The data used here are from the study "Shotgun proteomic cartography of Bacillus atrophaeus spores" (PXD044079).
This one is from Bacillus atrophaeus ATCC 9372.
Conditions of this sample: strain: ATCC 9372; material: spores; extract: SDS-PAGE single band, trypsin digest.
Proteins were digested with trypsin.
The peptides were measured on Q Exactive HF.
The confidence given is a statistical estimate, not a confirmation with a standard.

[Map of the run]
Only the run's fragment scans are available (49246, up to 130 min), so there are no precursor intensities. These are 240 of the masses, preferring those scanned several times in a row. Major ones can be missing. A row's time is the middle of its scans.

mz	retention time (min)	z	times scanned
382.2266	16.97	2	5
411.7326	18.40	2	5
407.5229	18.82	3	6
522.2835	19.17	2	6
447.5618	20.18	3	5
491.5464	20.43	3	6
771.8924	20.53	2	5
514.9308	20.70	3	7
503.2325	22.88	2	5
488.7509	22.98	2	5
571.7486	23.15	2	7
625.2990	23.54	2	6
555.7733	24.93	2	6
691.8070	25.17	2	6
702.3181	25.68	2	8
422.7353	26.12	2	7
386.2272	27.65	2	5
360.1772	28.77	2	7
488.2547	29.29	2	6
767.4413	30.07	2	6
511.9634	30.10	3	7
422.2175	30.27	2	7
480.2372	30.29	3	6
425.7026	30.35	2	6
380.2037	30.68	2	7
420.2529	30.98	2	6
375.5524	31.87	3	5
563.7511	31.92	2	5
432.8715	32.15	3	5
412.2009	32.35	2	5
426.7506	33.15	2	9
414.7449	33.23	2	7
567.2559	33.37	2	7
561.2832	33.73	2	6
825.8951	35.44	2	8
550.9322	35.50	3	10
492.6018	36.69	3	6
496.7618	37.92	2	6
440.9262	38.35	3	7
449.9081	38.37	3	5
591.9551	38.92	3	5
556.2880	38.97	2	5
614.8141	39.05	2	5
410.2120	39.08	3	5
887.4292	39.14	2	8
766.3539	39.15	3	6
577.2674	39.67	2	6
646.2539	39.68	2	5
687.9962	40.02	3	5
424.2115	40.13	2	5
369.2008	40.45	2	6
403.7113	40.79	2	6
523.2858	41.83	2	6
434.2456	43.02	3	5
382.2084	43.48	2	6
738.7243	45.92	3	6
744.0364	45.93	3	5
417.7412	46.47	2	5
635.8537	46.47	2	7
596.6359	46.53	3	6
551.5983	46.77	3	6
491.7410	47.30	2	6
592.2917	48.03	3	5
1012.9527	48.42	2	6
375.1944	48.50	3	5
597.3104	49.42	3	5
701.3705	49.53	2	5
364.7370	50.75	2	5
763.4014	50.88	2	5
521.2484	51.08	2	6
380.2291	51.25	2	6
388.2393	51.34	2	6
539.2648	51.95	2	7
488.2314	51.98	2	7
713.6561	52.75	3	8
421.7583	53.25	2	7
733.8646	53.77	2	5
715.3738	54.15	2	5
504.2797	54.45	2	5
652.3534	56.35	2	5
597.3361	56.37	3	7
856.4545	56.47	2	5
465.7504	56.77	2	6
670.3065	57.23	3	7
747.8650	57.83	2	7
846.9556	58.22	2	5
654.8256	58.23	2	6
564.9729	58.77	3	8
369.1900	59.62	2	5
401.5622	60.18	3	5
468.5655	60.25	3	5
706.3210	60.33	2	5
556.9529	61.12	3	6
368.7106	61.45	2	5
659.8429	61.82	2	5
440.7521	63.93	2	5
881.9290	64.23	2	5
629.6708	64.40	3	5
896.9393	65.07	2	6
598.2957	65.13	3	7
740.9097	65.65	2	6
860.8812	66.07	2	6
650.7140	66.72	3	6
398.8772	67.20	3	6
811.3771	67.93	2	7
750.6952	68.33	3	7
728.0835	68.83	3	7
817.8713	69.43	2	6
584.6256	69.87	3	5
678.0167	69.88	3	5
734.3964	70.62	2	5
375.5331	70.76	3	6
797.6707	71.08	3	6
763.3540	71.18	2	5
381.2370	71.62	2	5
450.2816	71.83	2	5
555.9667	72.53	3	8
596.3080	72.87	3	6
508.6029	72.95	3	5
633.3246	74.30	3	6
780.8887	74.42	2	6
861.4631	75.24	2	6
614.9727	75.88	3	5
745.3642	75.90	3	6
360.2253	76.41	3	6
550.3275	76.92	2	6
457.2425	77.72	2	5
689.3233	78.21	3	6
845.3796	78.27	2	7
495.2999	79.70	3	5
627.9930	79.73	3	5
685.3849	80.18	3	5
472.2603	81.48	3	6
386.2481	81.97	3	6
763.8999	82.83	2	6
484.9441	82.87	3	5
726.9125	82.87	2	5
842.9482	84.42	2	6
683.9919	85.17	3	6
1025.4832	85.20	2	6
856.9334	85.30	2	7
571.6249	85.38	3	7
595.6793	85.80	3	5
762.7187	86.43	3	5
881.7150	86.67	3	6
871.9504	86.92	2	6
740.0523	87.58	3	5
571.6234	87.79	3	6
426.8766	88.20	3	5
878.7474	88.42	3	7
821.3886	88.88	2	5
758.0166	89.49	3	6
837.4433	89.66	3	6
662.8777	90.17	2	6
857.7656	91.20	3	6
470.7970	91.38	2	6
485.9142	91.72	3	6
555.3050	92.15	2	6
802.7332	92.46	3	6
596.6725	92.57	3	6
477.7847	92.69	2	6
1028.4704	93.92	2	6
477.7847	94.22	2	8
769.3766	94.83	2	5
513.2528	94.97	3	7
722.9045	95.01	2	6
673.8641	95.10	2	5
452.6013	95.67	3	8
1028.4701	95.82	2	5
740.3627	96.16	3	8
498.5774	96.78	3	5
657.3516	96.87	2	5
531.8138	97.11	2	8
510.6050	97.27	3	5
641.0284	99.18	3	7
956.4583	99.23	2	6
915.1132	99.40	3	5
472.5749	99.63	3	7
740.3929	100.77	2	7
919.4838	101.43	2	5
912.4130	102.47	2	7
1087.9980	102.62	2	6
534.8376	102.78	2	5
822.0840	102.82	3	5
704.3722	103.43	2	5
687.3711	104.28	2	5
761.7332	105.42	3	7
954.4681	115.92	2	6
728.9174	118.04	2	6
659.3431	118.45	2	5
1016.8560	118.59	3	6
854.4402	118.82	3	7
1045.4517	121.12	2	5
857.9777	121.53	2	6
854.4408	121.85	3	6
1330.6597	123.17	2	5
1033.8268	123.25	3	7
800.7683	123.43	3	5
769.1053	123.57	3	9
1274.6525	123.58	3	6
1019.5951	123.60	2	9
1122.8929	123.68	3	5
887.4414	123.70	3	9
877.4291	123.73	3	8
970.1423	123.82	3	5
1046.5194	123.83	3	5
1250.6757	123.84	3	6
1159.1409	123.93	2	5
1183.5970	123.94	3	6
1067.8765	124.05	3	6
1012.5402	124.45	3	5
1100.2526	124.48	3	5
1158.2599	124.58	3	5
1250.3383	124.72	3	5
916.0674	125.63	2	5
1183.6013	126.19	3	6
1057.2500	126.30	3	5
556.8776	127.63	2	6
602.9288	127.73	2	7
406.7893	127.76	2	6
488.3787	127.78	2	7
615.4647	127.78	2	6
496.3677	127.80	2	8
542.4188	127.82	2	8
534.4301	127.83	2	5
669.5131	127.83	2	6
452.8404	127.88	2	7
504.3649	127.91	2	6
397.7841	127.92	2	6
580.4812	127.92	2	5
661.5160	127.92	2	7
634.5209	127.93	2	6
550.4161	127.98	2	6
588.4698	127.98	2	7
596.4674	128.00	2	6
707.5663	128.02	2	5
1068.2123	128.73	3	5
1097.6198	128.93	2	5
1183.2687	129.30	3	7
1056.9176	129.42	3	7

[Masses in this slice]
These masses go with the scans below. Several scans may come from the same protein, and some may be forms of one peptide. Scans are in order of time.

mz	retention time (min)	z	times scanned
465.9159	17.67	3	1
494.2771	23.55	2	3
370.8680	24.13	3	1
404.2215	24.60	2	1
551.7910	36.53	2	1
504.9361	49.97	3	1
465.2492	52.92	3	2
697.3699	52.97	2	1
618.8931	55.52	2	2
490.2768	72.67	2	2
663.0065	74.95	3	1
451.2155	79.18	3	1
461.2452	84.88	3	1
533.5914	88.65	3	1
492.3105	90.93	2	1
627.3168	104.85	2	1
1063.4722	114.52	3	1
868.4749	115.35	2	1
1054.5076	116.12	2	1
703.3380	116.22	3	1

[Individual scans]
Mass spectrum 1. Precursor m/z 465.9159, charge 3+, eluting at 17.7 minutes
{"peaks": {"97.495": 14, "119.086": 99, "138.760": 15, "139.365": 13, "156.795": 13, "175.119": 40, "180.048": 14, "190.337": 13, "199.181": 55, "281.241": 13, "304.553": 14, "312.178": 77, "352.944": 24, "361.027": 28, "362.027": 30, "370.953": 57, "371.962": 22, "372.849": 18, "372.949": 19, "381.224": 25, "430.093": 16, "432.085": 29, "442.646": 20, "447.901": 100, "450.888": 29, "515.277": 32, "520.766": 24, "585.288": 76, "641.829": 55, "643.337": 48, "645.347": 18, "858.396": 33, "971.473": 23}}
Explained peaks:
  175.119 y1
  312.178 y2
  520.766 y8++
  585.288 y9++
  641.829 y10++
  199.181 a2
Assignment: LLEEAKERDHR
ID confidence: 99%
Alternative assignments: none close
Source protein: Threonine--tRNA ligase (thrS, A0ABM5LZS5)

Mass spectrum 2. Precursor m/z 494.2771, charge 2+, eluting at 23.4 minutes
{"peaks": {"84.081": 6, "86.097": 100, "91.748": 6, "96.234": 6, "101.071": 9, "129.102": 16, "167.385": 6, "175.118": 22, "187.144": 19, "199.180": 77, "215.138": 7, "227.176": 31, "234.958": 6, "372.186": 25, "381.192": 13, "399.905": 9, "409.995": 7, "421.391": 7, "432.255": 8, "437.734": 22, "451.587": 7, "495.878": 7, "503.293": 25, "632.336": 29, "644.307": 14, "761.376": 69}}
Relative to scan 1, the neutral mass is about 408.19 Da lighter. The peaks in common include scan 1's y1. Shifted by that mass, divided by the ion's charge: that scan's y9++ to 381.192 (y6++ here), y10++ to 437.734 (y7++ here).
Explained peaks:
  175.118 y1
  432.255 y3
  503.293 y4
  632.336 y5
  761.376 y6
  381.192 y6++
  437.734 y7++
  227.176 b2
  372.186 y6-H2O++
  199.180 a2
  84.081 imm. K-NH3
  86.097 imm. L/I
Assignment: LLEEAKER
ID confidence: 99%
Alternative assignments: none close
Source protein: Threonine--tRNA ligase (thrS, A0ABM5LZS5)

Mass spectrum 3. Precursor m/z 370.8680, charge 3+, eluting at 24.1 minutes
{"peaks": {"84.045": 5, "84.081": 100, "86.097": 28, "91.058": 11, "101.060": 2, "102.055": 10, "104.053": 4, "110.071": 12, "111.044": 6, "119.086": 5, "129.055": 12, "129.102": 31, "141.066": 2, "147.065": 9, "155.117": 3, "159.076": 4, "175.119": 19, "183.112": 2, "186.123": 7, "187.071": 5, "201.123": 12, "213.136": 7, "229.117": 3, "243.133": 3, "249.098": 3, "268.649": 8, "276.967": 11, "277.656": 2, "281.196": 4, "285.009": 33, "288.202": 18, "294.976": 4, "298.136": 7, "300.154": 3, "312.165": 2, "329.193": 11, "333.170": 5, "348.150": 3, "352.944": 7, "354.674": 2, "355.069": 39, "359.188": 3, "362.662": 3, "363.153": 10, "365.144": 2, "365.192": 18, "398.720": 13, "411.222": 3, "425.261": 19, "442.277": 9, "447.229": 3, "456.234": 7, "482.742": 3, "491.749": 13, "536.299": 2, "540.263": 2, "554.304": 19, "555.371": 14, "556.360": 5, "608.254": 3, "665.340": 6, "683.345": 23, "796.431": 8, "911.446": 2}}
Explained peaks:
  175.119 y1
  288.202 y2
  425.261 y3
  213.136 y3++
  554.304 y4
  277.656 y4++
  683.345 y5
  796.431 y6
  398.720 y6++
  911.446 y7
  456.234 y7++
  491.749 y8++
  536.299 y4-H2O
  268.649 y4-H2O++
  665.340 y5-H2O
  333.170 y5-H2O++
  447.229 y7-H2O++
  482.742 y8-H2O++
  183.112 b2-NH3
  298.136 b3-NH3
  411.222 b4-NH3
  540.263 b5-NH3
  365.192 precursor-NH3+++
  300.154 int(ADL)
  84.045 imm. E-H2O
  84.081 imm. K-NH3
  86.097 imm. L/I
  102.055 imm. E
  110.071 imm. H
Assignment: KADLEEHLR
ID confidence: 99%
Alternative assignments: none close
Source protein: Threonine--tRNA ligase (thrS, A0ABM5LZS5)

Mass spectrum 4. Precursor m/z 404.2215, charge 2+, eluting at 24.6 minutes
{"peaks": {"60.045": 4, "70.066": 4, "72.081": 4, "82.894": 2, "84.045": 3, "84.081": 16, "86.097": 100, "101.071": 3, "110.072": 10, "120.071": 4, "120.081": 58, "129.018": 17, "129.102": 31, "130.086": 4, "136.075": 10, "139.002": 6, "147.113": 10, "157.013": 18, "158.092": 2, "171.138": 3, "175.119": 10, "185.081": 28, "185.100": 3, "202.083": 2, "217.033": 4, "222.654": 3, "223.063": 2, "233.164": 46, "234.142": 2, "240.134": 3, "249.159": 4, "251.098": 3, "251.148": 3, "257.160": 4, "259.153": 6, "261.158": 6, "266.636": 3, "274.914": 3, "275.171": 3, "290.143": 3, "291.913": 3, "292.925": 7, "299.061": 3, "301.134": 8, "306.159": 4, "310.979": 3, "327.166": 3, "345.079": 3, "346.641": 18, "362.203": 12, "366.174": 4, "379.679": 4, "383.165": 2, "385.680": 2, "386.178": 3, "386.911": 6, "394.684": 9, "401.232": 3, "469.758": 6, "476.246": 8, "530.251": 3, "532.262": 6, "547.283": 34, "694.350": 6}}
Explained peaks:
  147.113 y1
  275.171 y2
  362.203 y3
  476.246 y4
  547.283 y5
  694.350 y6
  261.158 b2
  129.102 y1-H2O
  130.086 y1-NH3
  257.160 y2-H2O
  530.251 y5-NH3
  233.164 a2
  202.083 int(NS)
  60.045 imm. S
  84.045 imm. Q-NH3
  84.081 imm. K-NH3
  86.097 imm. L/I
  101.071 imm. Q
  120.081 imm. F
Assignment: LFANSQK
ID confidence: 99%
Alternative assignments: none close
Source protein: Threonine--tRNA ligase (thrS, A0ABM5LZS5)

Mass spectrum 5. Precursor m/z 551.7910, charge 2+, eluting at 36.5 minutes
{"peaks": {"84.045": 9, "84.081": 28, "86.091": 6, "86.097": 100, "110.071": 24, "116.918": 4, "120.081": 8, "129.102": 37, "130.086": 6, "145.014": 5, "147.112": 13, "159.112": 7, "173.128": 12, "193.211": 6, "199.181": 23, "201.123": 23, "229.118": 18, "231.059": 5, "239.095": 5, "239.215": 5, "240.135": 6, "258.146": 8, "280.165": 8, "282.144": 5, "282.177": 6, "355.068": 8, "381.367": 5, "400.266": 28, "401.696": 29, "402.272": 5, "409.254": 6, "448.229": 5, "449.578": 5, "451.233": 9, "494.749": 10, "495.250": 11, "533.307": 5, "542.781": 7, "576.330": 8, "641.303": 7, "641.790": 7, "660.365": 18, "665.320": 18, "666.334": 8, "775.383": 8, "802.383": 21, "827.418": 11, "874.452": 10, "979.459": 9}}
Explained peaks:
  147.112 y1
  660.365 y5
  775.383 y6
  874.452 y7
  229.118 b2
  827.418 b7
  129.102 y1-H2O
  130.086 y1-NH3
  258.146 y2-H2O
  201.123 a2
  542.781 precursor-H2O++
  84.045 imm. E-H2O
  84.081 imm. K-NH3
  86.097 imm. L/I
Assignment: VEVDIRDEK
ID confidence: 99%
Alternative assignments: none close
Source protein: Threonine--tRNA ligase (thrS, A0ABM5LZS5)

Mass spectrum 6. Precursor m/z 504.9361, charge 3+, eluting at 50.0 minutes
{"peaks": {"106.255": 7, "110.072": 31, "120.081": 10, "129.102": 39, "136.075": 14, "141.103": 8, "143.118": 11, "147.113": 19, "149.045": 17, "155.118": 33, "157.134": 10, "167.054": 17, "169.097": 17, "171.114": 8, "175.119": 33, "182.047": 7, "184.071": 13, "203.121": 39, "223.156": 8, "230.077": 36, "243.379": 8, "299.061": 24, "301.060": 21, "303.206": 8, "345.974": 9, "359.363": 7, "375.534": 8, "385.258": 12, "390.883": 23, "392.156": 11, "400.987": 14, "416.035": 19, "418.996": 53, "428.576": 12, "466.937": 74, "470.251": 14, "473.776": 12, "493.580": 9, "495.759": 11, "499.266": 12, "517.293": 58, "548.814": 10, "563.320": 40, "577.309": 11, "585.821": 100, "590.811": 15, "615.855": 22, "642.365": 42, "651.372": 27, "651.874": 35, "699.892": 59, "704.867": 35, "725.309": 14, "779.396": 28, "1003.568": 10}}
Explained peaks:
  175.119 y1
  385.258 y3
  473.776 y7++
  517.293 y8++
  585.821 y9++
  390.883 y9+++
  642.365 y10++
  428.576 y10+++
  230.077 b2
  577.309 y9-NH3++
  499.266 precursor-NH3+++
  110.072 imm. H
  136.075 imm. Y
Assignment: NDIHSYRELPIR
ID confidence: 99%
Alternative assignments: none close
Source protein: Threonine--tRNA ligase (thrS, A0ABM5LZS5)

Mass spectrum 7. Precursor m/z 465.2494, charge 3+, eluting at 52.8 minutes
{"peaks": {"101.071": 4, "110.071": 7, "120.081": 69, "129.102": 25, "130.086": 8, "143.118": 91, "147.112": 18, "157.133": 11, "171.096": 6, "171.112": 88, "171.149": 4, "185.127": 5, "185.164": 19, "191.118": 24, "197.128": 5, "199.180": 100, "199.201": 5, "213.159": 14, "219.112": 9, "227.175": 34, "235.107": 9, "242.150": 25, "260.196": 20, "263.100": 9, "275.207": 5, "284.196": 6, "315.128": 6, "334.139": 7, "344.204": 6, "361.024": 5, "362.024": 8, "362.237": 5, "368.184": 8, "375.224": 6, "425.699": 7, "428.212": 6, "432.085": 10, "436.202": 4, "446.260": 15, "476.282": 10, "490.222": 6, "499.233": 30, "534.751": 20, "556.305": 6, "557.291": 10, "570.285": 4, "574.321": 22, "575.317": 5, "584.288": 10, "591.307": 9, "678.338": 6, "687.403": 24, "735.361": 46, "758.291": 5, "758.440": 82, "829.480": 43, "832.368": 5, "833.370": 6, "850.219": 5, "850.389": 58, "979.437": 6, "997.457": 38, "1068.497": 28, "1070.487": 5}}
Explained peaks:
  147.112 y1
  275.207 y2
  362.237 y3
  476.282 y4
  591.307 y5
  678.338 y6
  735.361 y7
  368.184 y7++
  850.389 y8
  425.699 y8++
  997.457 y9
  499.233 y9++
  1068.497 y10
  534.751 y10++
  584.288 y11++
  227.175 b2
  129.102 y1-H2O
  130.086 y1-NH3
  833.370 y8-NH3
  979.437 y9-H2O
  490.222 y9-H2O++
  199.180 a2
  185.164 int(IV-CO)
  191.118 int(AF-CO)
  213.159 int(IV)
  219.112 int(AF)
  235.107 int(FD-CO)
  263.100 int(FD)
  284.196 int(IVA)
  334.139 int(AFD)
  120.081 imm. F
Assignment: IIVAFDGSDNSKK
ID confidence: 99%
Alternative assignments: none close
Source protein: Stress response protein, UspA family (BATR1942_02470, A0ABM5LUC5)
Probably co-isolated: VAALQADLK/2 at m/z 464.78, with b2 171.112, b3 242.150, y2 260.196, y3 375.224, y4 446.260, y5 574.321, y6 687.403, y7 758.440, y8 829.480

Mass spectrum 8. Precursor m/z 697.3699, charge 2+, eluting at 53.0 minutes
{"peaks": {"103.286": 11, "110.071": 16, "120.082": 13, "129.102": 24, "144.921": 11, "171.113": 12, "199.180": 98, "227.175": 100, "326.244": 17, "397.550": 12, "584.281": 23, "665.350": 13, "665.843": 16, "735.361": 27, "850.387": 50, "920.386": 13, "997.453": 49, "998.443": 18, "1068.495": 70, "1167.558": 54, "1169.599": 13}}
The same neutral mass as scan 7, at another charge and at about the same time. Recurring here: that scan's b2, y7, y8, y9, y10 and y11++.
Explained peaks:
  735.361 y7
  850.387 y8
  997.453 y9
  1068.495 y10
  1167.558 y11
  584.281 y11++
  227.175 b2
  326.244 b3
  129.102 y1-H2O
  199.180 a2
  171.113 int(VA)
  120.082 imm. F
Assignment: IIVAFDGSDNSKK
ID confidence: 90%
Alternative assignments: none close
Source protein: Stress response protein, UspA family (BATR1942_02470, A0ABM5LUC5)

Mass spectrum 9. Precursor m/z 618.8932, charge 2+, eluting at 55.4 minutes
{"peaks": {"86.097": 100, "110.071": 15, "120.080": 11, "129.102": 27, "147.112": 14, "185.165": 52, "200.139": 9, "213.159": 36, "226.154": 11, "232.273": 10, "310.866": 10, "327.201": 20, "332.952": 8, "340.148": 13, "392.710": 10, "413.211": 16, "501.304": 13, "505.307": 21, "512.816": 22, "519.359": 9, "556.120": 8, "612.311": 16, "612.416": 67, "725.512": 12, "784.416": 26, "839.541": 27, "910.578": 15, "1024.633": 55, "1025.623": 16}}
Explained peaks:
  147.112 y1
  612.416 y5
  839.541 y7
  910.578 y8
  1024.633 y9
  512.816 y9++
  213.159 b2
  327.201 b3
  129.102 y1-H2O
  185.165 a2
  413.211 int(NANL)
  86.097 imm. L/I
Assignment: IVNANLPIVRK
ID confidence: 99%
Alternative assignments: none close
Source protein: Threonine--tRNA ligase (thrS, A0ABM5LZS5)

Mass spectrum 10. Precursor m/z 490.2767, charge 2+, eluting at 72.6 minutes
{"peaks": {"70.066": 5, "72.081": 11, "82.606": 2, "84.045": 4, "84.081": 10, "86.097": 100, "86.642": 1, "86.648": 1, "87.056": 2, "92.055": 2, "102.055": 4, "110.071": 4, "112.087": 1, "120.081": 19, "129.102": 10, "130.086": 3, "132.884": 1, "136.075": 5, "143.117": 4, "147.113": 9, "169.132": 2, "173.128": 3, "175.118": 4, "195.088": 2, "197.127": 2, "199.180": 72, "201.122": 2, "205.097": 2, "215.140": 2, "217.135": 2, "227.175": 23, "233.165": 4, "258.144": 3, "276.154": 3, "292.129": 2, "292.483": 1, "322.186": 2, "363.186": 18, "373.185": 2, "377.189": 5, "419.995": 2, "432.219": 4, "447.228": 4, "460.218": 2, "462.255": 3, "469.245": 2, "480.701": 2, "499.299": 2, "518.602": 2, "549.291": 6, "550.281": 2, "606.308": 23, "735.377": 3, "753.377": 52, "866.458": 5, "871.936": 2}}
Explained peaks:
  147.113 y1
  276.154 y2
  363.186 y3
  462.255 y4
  549.291 y5
  606.308 y6
  753.377 y7
  377.189 y7++
  866.458 y8
  227.175 b2
  129.102 y1-H2O
  130.086 y1-NH3
  258.144 y2-H2O
  199.180 a2
  205.097 int(FG)
  292.129 int(FGS)
  72.081 imm. V
  84.045 imm. E-H2O
  84.081 imm. K-NH3
  86.097 imm. L/I
  102.055 imm. E
  120.081 imm. F
Assignment: LLFGSVSEK
ID confidence: 99%
Alternative assignments: none close
Source protein: Stress response protein, UspA family (BATR1942_02470, A0ABM5LUC5)

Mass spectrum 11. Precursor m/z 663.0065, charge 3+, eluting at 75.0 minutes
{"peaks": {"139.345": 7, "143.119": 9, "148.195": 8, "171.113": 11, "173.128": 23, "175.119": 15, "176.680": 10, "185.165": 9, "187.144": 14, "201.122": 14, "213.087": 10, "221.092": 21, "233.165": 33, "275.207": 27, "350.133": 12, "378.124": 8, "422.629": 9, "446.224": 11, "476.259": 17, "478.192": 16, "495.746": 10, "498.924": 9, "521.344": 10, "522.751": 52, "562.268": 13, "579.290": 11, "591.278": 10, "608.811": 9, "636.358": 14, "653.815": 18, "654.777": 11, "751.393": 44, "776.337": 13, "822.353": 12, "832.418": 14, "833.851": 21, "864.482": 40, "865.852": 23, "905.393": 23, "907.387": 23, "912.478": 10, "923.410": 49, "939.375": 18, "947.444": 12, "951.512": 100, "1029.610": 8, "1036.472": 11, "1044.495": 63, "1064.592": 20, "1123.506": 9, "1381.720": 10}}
Explained peaks:
  275.207 y2
  521.344 y4
  751.393 y6
  864.482 y7
  951.512 y8
  476.259 y8++
  1064.592 y9
  1381.720 y12
  912.478 y16++
  221.092 b2
  350.133 b3
  478.192 b4
  822.353 b7
  923.410 b8
  562.268 b10++
  905.393 b8-H2O
  173.128 int(IS-CO)
  201.122 int(IS)
  446.224 int(KSET)
Assignment: YGEQKSETISLDDFVKK
ID confidence: 99%
Alternative assignments: none close
Source protein: Threonine--tRNA ligase (thrS, A0ABM5LZS5)

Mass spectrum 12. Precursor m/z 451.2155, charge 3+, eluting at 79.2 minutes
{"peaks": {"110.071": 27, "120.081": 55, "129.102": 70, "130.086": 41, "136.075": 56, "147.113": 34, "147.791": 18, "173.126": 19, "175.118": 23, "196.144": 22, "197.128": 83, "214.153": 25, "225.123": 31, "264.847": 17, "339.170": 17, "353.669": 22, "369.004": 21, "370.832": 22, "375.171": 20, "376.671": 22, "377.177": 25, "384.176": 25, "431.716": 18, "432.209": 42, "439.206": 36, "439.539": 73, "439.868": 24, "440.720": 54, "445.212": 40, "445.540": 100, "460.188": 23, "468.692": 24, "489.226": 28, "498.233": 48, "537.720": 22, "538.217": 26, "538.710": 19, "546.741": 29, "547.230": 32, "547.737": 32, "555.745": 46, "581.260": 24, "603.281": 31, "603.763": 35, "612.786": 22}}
Explained peaks: nothing assigned
Assignment: none found

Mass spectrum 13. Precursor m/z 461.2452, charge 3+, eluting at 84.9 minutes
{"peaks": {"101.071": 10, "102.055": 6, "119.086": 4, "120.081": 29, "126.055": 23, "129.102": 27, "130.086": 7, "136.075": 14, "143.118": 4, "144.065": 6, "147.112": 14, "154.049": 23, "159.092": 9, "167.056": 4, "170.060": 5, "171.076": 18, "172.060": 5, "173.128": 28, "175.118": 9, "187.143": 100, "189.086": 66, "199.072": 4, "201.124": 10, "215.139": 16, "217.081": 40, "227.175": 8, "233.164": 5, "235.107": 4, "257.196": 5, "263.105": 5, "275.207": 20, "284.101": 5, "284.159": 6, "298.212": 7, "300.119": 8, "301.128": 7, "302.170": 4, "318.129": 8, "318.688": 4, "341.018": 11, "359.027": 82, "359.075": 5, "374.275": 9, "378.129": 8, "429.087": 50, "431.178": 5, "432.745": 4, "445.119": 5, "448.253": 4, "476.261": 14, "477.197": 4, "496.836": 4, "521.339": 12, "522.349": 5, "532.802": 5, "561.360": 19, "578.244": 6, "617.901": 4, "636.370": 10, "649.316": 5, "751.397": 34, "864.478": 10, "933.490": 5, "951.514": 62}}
Compared with scan 11, the neutral mass is about 605.28 Da lighter. Shared peaks include that scan's y2, y4, y6, y7, y8 and y8++. Moved by the same mass: scan 11's b8 to 318.129 (b3 here).
Explained peaks:
  147.112 y1
  275.207 y2
  374.275 y3
  521.339 y4
  636.370 y5
  318.688 y5++
  751.397 y6
  864.478 y7
  432.745 y7++
  951.514 y8
  476.261 y8++
  532.802 y9++
  217.081 b2
  318.129 b3
  129.102 y1-H2O
  130.086 y1-NH3
  257.196 y2-H2O
  199.072 b2-H2O
  300.119 b3-H2O
  189.086 a2
  284.159 int(TIS-H2O)
  302.170 int(TIS)
  378.129 int(DDF)
  431.178 int(SLDD)
  477.197 int(DDFV)
  102.055 imm. E
  120.081 imm. F
Assignment: SETISLDDFVKK
ID confidence: 99%
Alternative assignments: none close
Source protein: Threonine--tRNA ligase (thrS, A0ABM5LZS5)

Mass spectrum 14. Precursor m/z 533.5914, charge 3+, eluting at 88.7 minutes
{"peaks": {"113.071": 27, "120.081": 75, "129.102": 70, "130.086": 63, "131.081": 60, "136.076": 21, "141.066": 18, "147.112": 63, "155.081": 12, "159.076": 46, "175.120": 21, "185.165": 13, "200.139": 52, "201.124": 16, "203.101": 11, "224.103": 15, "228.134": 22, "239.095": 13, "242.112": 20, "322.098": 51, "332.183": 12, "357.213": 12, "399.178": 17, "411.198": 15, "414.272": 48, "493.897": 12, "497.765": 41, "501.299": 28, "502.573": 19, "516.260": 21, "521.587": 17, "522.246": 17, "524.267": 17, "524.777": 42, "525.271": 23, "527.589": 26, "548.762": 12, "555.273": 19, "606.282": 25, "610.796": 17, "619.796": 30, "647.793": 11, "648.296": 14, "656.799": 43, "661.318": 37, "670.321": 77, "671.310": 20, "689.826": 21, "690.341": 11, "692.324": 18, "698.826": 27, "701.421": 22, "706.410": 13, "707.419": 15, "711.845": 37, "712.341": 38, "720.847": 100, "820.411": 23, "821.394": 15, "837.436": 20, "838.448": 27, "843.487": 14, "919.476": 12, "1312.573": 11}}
Explained peaks:
  147.112 y1
  414.272 y4
  501.299 y5
  701.421 y7
  843.487 y9
  555.273 y11++
  619.796 y12++
  670.321 y13++
  720.847 y14++
  159.076 b2
  129.102 y1-H2O
  130.086 y1-NH3
  610.796 y12-H2O++
  661.318 y13-H2O++
  711.845 y14-H2O++
  712.341 y14-NH3++
  141.066 b2-H2O
  242.112 b3-H2O
  131.081 a2
  527.589 precursor-H2O+++
  155.081 int(PG)
  201.124 int(SI)
  203.101 int(TT)
Assignment: GTTTEDIAASISPGLK and a calcium ion in place of two protons (+37.947 Da), position not fixed by the fragments
ID confidence: 90%
Alternative assignments: none close
Source protein: Threonine--tRNA ligase (thrS, A0ABM5LZS5)

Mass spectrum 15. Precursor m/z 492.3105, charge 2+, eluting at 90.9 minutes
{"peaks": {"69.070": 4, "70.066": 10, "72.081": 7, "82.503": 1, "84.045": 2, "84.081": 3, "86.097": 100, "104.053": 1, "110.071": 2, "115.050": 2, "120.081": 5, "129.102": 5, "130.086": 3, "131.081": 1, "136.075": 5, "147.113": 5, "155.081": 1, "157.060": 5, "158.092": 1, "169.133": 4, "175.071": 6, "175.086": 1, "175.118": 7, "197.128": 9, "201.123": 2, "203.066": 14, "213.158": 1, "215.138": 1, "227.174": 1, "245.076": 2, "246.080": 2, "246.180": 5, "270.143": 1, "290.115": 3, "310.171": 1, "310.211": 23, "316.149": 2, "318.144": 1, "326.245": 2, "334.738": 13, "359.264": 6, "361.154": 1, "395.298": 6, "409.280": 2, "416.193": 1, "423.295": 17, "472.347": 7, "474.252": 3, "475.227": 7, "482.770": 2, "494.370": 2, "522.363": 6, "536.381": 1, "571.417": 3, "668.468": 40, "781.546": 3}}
Explained peaks:
  147.113 y1
  246.180 y2
  359.264 y3
  472.347 y4
  571.417 y5
  668.468 y6
  334.738 y6++
  781.546 y7
  203.066 b2
  316.149 b3
  129.102 y1-H2O
  130.086 y1-NH3
  175.071 a2
  169.133 int(PV-CO)
  197.128 int(PV)
  213.158 int(VL)
  227.174 int(LI)
  310.211 int(IPV)
  326.245 int(VLI)
  423.295 int(IPVL)
  522.363 int(PVLIV)
  70.066 imm. P
  72.081 imm. V
  84.081 imm. K-NH3
  86.097 imm. L/I
Assignment: SDIPVLIVK
ID confidence: 99%
Alternative assignments: none close
Source protein: Stress response protein, UspA family (BATR1942_02470, A0ABM5LUC5)

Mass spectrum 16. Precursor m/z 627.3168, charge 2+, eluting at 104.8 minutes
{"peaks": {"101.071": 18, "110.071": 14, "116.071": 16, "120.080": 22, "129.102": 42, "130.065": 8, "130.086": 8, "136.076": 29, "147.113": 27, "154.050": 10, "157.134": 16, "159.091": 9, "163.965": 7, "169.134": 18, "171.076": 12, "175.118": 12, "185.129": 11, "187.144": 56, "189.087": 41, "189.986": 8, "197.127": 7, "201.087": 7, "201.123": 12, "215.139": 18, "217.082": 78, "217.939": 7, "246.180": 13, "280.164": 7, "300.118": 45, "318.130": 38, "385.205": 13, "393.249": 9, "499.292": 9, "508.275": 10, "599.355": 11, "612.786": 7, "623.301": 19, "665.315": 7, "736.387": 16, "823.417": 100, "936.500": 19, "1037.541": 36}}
Against scan 13, this peptide measures about 128.09 Da lighter. Shared peaks include that scan's b2, b3 and y1. Moved by the same mass: scan 13's y3 to 246.180 (y2 here), y4 to 393.249 (y3 here), y5 to 508.275 (y4 here), y6 to 623.301 (y5 here), y7 to 736.387 (y6 here).
Explained peaks:
  147.113 y1
  246.180 y2
  393.249 y3
  508.275 y4
  623.301 y5
  736.387 y6
  823.417 y7
  936.500 y8
  1037.541 y9
  217.082 b2
  318.130 b3
  129.102 y1-H2O
  130.086 y1-NH3
  300.118 b3-H2O
  189.087 a2
  187.144 int(TI-CO)
  197.127 int(TI-H2O)
  201.123 int(IS)
  215.139 int(TI)
  120.080 imm. F
Assignment: SETISLDDFVK
ID confidence: 99%
Alternative assignments: none close
Source protein: Threonine--tRNA ligase (thrS, A0ABM5LZS5)

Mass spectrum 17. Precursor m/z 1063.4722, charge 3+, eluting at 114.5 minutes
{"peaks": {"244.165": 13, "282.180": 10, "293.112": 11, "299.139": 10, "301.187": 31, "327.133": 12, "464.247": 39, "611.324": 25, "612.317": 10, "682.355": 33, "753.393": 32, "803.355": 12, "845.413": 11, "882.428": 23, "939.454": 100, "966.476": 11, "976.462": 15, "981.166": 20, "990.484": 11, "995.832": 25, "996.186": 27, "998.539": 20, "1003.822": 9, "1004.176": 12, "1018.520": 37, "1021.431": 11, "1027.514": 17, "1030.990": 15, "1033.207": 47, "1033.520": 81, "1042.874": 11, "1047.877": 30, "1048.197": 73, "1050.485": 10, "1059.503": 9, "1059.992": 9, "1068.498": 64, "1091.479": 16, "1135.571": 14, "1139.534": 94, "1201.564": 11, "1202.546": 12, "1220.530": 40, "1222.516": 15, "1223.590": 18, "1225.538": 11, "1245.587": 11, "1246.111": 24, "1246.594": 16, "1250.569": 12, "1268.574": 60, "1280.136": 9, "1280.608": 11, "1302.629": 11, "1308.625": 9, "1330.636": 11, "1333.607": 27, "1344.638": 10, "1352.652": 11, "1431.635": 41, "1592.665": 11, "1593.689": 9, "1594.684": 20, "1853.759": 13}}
Explained peaks:
  244.165 y2
  301.187 y3
  464.247 y4
  611.324 y5
  682.355 y6
  753.393 y7
  882.428 y8
  939.454 y9
  1068.498 y10
  1139.534 y11
  1268.574 y12
  1431.635 y13
  1594.684 y14
  1853.759 y17
  845.413 b8
  976.462 b9
  1091.479 b10
  1220.530 b11
  1333.607 b12
  1592.665 b15
  1050.485 y10-H2O
  1250.569 y12-H2O
  1593.689 precursor++
  293.112 int(YE)
  299.139 int(YY-CO)
  327.133 int(YY)
Assignment: AQSMLKDAMDEIGSDYYEAEGEAAFYGPK with an M+2 precursor
ID confidence: 99%
Alternative assignments: none close
Source protein: Threonine--tRNA ligase (thrS, A0ABM5LZS5)

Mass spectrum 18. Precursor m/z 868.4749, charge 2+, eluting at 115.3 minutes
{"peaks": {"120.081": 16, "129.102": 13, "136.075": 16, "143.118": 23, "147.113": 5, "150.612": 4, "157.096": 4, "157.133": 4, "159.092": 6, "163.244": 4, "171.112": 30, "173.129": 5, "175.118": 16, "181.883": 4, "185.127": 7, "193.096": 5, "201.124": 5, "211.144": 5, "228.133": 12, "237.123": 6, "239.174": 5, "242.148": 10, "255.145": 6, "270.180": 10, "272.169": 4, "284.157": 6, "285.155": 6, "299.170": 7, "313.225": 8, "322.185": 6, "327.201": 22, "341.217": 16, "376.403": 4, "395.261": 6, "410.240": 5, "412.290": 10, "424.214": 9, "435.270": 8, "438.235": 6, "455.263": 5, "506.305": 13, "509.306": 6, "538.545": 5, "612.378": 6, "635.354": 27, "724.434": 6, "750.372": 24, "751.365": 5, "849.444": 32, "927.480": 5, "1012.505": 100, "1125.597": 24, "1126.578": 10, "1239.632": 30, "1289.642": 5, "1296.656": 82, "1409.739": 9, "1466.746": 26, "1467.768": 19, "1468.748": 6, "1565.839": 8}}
Explained peaks:
  175.118 y1
  322.185 y2
  435.270 y3
  506.305 y4
  635.354 y5
  750.372 y6
  849.444 y7
  1012.505 y8
  1125.597 y9
  1239.632 y10
  1296.656 y11
  1409.739 y12
  1466.746 y13
  1565.839 y14
  171.112 b2
  270.180 b3
  327.201 b4
  724.434 b8
  143.118 a2
  129.102 int(VG-CO)
  157.096 int(VG)
  157.133 int(AL-CO)
  185.127 int(AL)
  228.133 int(NI)
  285.155 int(LGN)
  120.081 imm. F
  136.075 imm. Y
Assignment: AVVGLGNIYVDEALFR
ID confidence: 99%
Alternative assignments: none close
Source protein: Formamidopyrimidine-DNA glycosylase (mutM, A0ABM5LZP0)

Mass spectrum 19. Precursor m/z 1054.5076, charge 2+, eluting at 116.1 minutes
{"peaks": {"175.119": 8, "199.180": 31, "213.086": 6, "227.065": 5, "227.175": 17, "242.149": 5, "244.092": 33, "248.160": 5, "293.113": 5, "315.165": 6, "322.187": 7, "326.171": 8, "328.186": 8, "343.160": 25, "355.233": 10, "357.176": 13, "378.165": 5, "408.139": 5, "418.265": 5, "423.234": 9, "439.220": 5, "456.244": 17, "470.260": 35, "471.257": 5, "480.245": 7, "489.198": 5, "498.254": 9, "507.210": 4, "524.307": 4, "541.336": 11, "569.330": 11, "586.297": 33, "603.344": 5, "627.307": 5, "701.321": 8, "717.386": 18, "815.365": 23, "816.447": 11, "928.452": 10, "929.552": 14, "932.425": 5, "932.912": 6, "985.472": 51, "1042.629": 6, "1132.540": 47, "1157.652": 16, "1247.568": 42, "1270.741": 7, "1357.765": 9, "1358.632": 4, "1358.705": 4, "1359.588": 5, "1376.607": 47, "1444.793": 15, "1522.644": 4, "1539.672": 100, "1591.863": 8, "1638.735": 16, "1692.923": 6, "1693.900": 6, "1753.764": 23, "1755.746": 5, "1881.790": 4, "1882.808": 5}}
Explained peaks:
  175.119 y1
  322.187 y2
  423.234 y3
  586.297 y4
  701.321 y5
  815.365 y6
  928.452 y7
  985.472 y8
  1132.540 y9
  1247.568 y10
  1376.607 y11
  1539.672 y12
  1638.735 y13
  1753.764 y14
  227.175 b2
  355.233 b3
  470.260 b4
  569.330 b5
  1359.588 y11-NH3
  1522.644 y12-NH3
  199.180 a2
  541.336 a5
  242.149 int(IQ)
  244.092 int(QD)
  293.113 int(YE)
  343.160 int(QDV)
  357.176 int(IQD)
  378.165 int(DVY)
  408.139 int(YED)
  456.244 int(IQDV)
  507.210 int(DVYE)
Assignment: LIQDVYEDFGLNDYTFR
ID confidence: 99%
Alternative assignments: none close
Source protein: Threonine--tRNA ligase (thrS, A0ABM5LZS5)

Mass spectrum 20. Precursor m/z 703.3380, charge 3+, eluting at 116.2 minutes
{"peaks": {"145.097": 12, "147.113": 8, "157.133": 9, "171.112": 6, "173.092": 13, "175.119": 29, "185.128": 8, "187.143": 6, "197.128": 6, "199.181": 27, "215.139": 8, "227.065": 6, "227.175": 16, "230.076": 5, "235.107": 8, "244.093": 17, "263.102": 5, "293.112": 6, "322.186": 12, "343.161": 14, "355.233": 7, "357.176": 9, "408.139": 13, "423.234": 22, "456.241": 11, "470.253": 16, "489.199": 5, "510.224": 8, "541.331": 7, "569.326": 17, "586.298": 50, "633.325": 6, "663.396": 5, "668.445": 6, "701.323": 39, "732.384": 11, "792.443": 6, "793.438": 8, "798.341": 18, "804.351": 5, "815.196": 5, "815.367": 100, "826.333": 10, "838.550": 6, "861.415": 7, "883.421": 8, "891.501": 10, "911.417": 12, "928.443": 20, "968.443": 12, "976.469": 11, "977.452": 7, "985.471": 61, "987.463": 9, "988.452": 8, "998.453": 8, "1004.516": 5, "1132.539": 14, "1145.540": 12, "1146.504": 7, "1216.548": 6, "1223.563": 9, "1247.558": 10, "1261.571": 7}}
The same neutral mass as scan 19, at another charge and at about the same time. Recurring here: scan 19's y3, y4, y5, y6, y7, y8, y9 and y10.
Explained peaks:
  175.119 y1
  322.186 y2
  423.234 y3
  586.298 y4
  701.323 y5
  815.367 y6
  928.443 y7
  985.471 y8
  1132.539 y9
  1247.558 y10
  227.175 b2
  355.233 b3
  470.253 b4
  569.326 b5
  732.384 b6
  976.469 b8
  798.341 y6-NH3
  911.417 y7-NH3
  968.443 y8-NH3
  199.181 a2
  541.331 a5
  171.112 int(GL)
  230.076 int(ND)
  235.107 int(DF-CO)
  244.093 int(QD)
  263.102 int(DF)
  293.112 int(YE)
  343.161 int(QDV)
  357.176 int(IQD)
  408.139 int(YED)
  456.241 int(IQDV)
Assignment: LIQDVYEDFGLNDYTFR
ID confidence: 99%
Alternative assignments: none close
Source protein: Threonine--tRNA ligase (thrS, A0ABM5LZS5)

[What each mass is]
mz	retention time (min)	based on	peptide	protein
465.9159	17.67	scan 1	LLEEAKERDHR	thrS
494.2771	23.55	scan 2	LLEEAKER	thrS
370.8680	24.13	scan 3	KADLEEHLR	thrS
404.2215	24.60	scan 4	LFANSQK	thrS
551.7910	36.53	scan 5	VEVDIRDEK	thrS
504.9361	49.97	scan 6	NDIHSYRELPIR	thrS
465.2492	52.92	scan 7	IIVAFDGSDNSKK	Stress response protein, UspA family (A0ABM5LUC5)
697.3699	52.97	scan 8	IIVAFDGSDNSKK	Stress response protein, UspA family (A0ABM5LUC5)
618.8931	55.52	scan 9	IVNANLPIVRK	thrS
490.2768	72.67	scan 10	LLFGSVSEK	Stress response protein, UspA family (A0ABM5LUC5)
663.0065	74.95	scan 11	YGEQKSETISLDDFVKK	thrS
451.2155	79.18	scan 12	unassigned	-
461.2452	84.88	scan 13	SETISLDDFVKK	thrS
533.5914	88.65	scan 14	GTTTEDIAASISPGLK, carrying a calcium ion in place of two protons (+37.947 Da) at an undetermined site	thrS
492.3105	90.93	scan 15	SDIPVLIVK	Stress response protein, UspA family (A0ABM5LUC5)
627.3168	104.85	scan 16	SETISLDDFVK	thrS
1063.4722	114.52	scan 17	AQSMLKDAMDEIGSDYYEAEGEAAFYGPK with an M+2 precursor	thrS
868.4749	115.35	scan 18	AVVGLGNIYVDEALFR	mutM
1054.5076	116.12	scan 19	LIQDVYEDFGLNDYTFR	thrS
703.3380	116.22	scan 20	LIQDVYEDFGLNDYTFR	thrS

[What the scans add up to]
- Scans 1, 2, 3, 4, 5, 6, 9, 11, 13, 14, 16, 17, 19 and 20: 13 peptides of Threonine--tRNA ligase (thrS, A0ABM5LZS5). These scans cover residues 20-35, 130-140, 228-247, 255-261, 347-358, 407-423, 445-473, 578-586 and 620-636 of its 643 residues.
- Scans 7, 8, 10 and 15: 3 peptides of Stress response protein, UspA family (BATR1942_02470, A0ABM5LUC5). These scans cover residues 7-19, 145-153 and 158-166 of its 166 residues.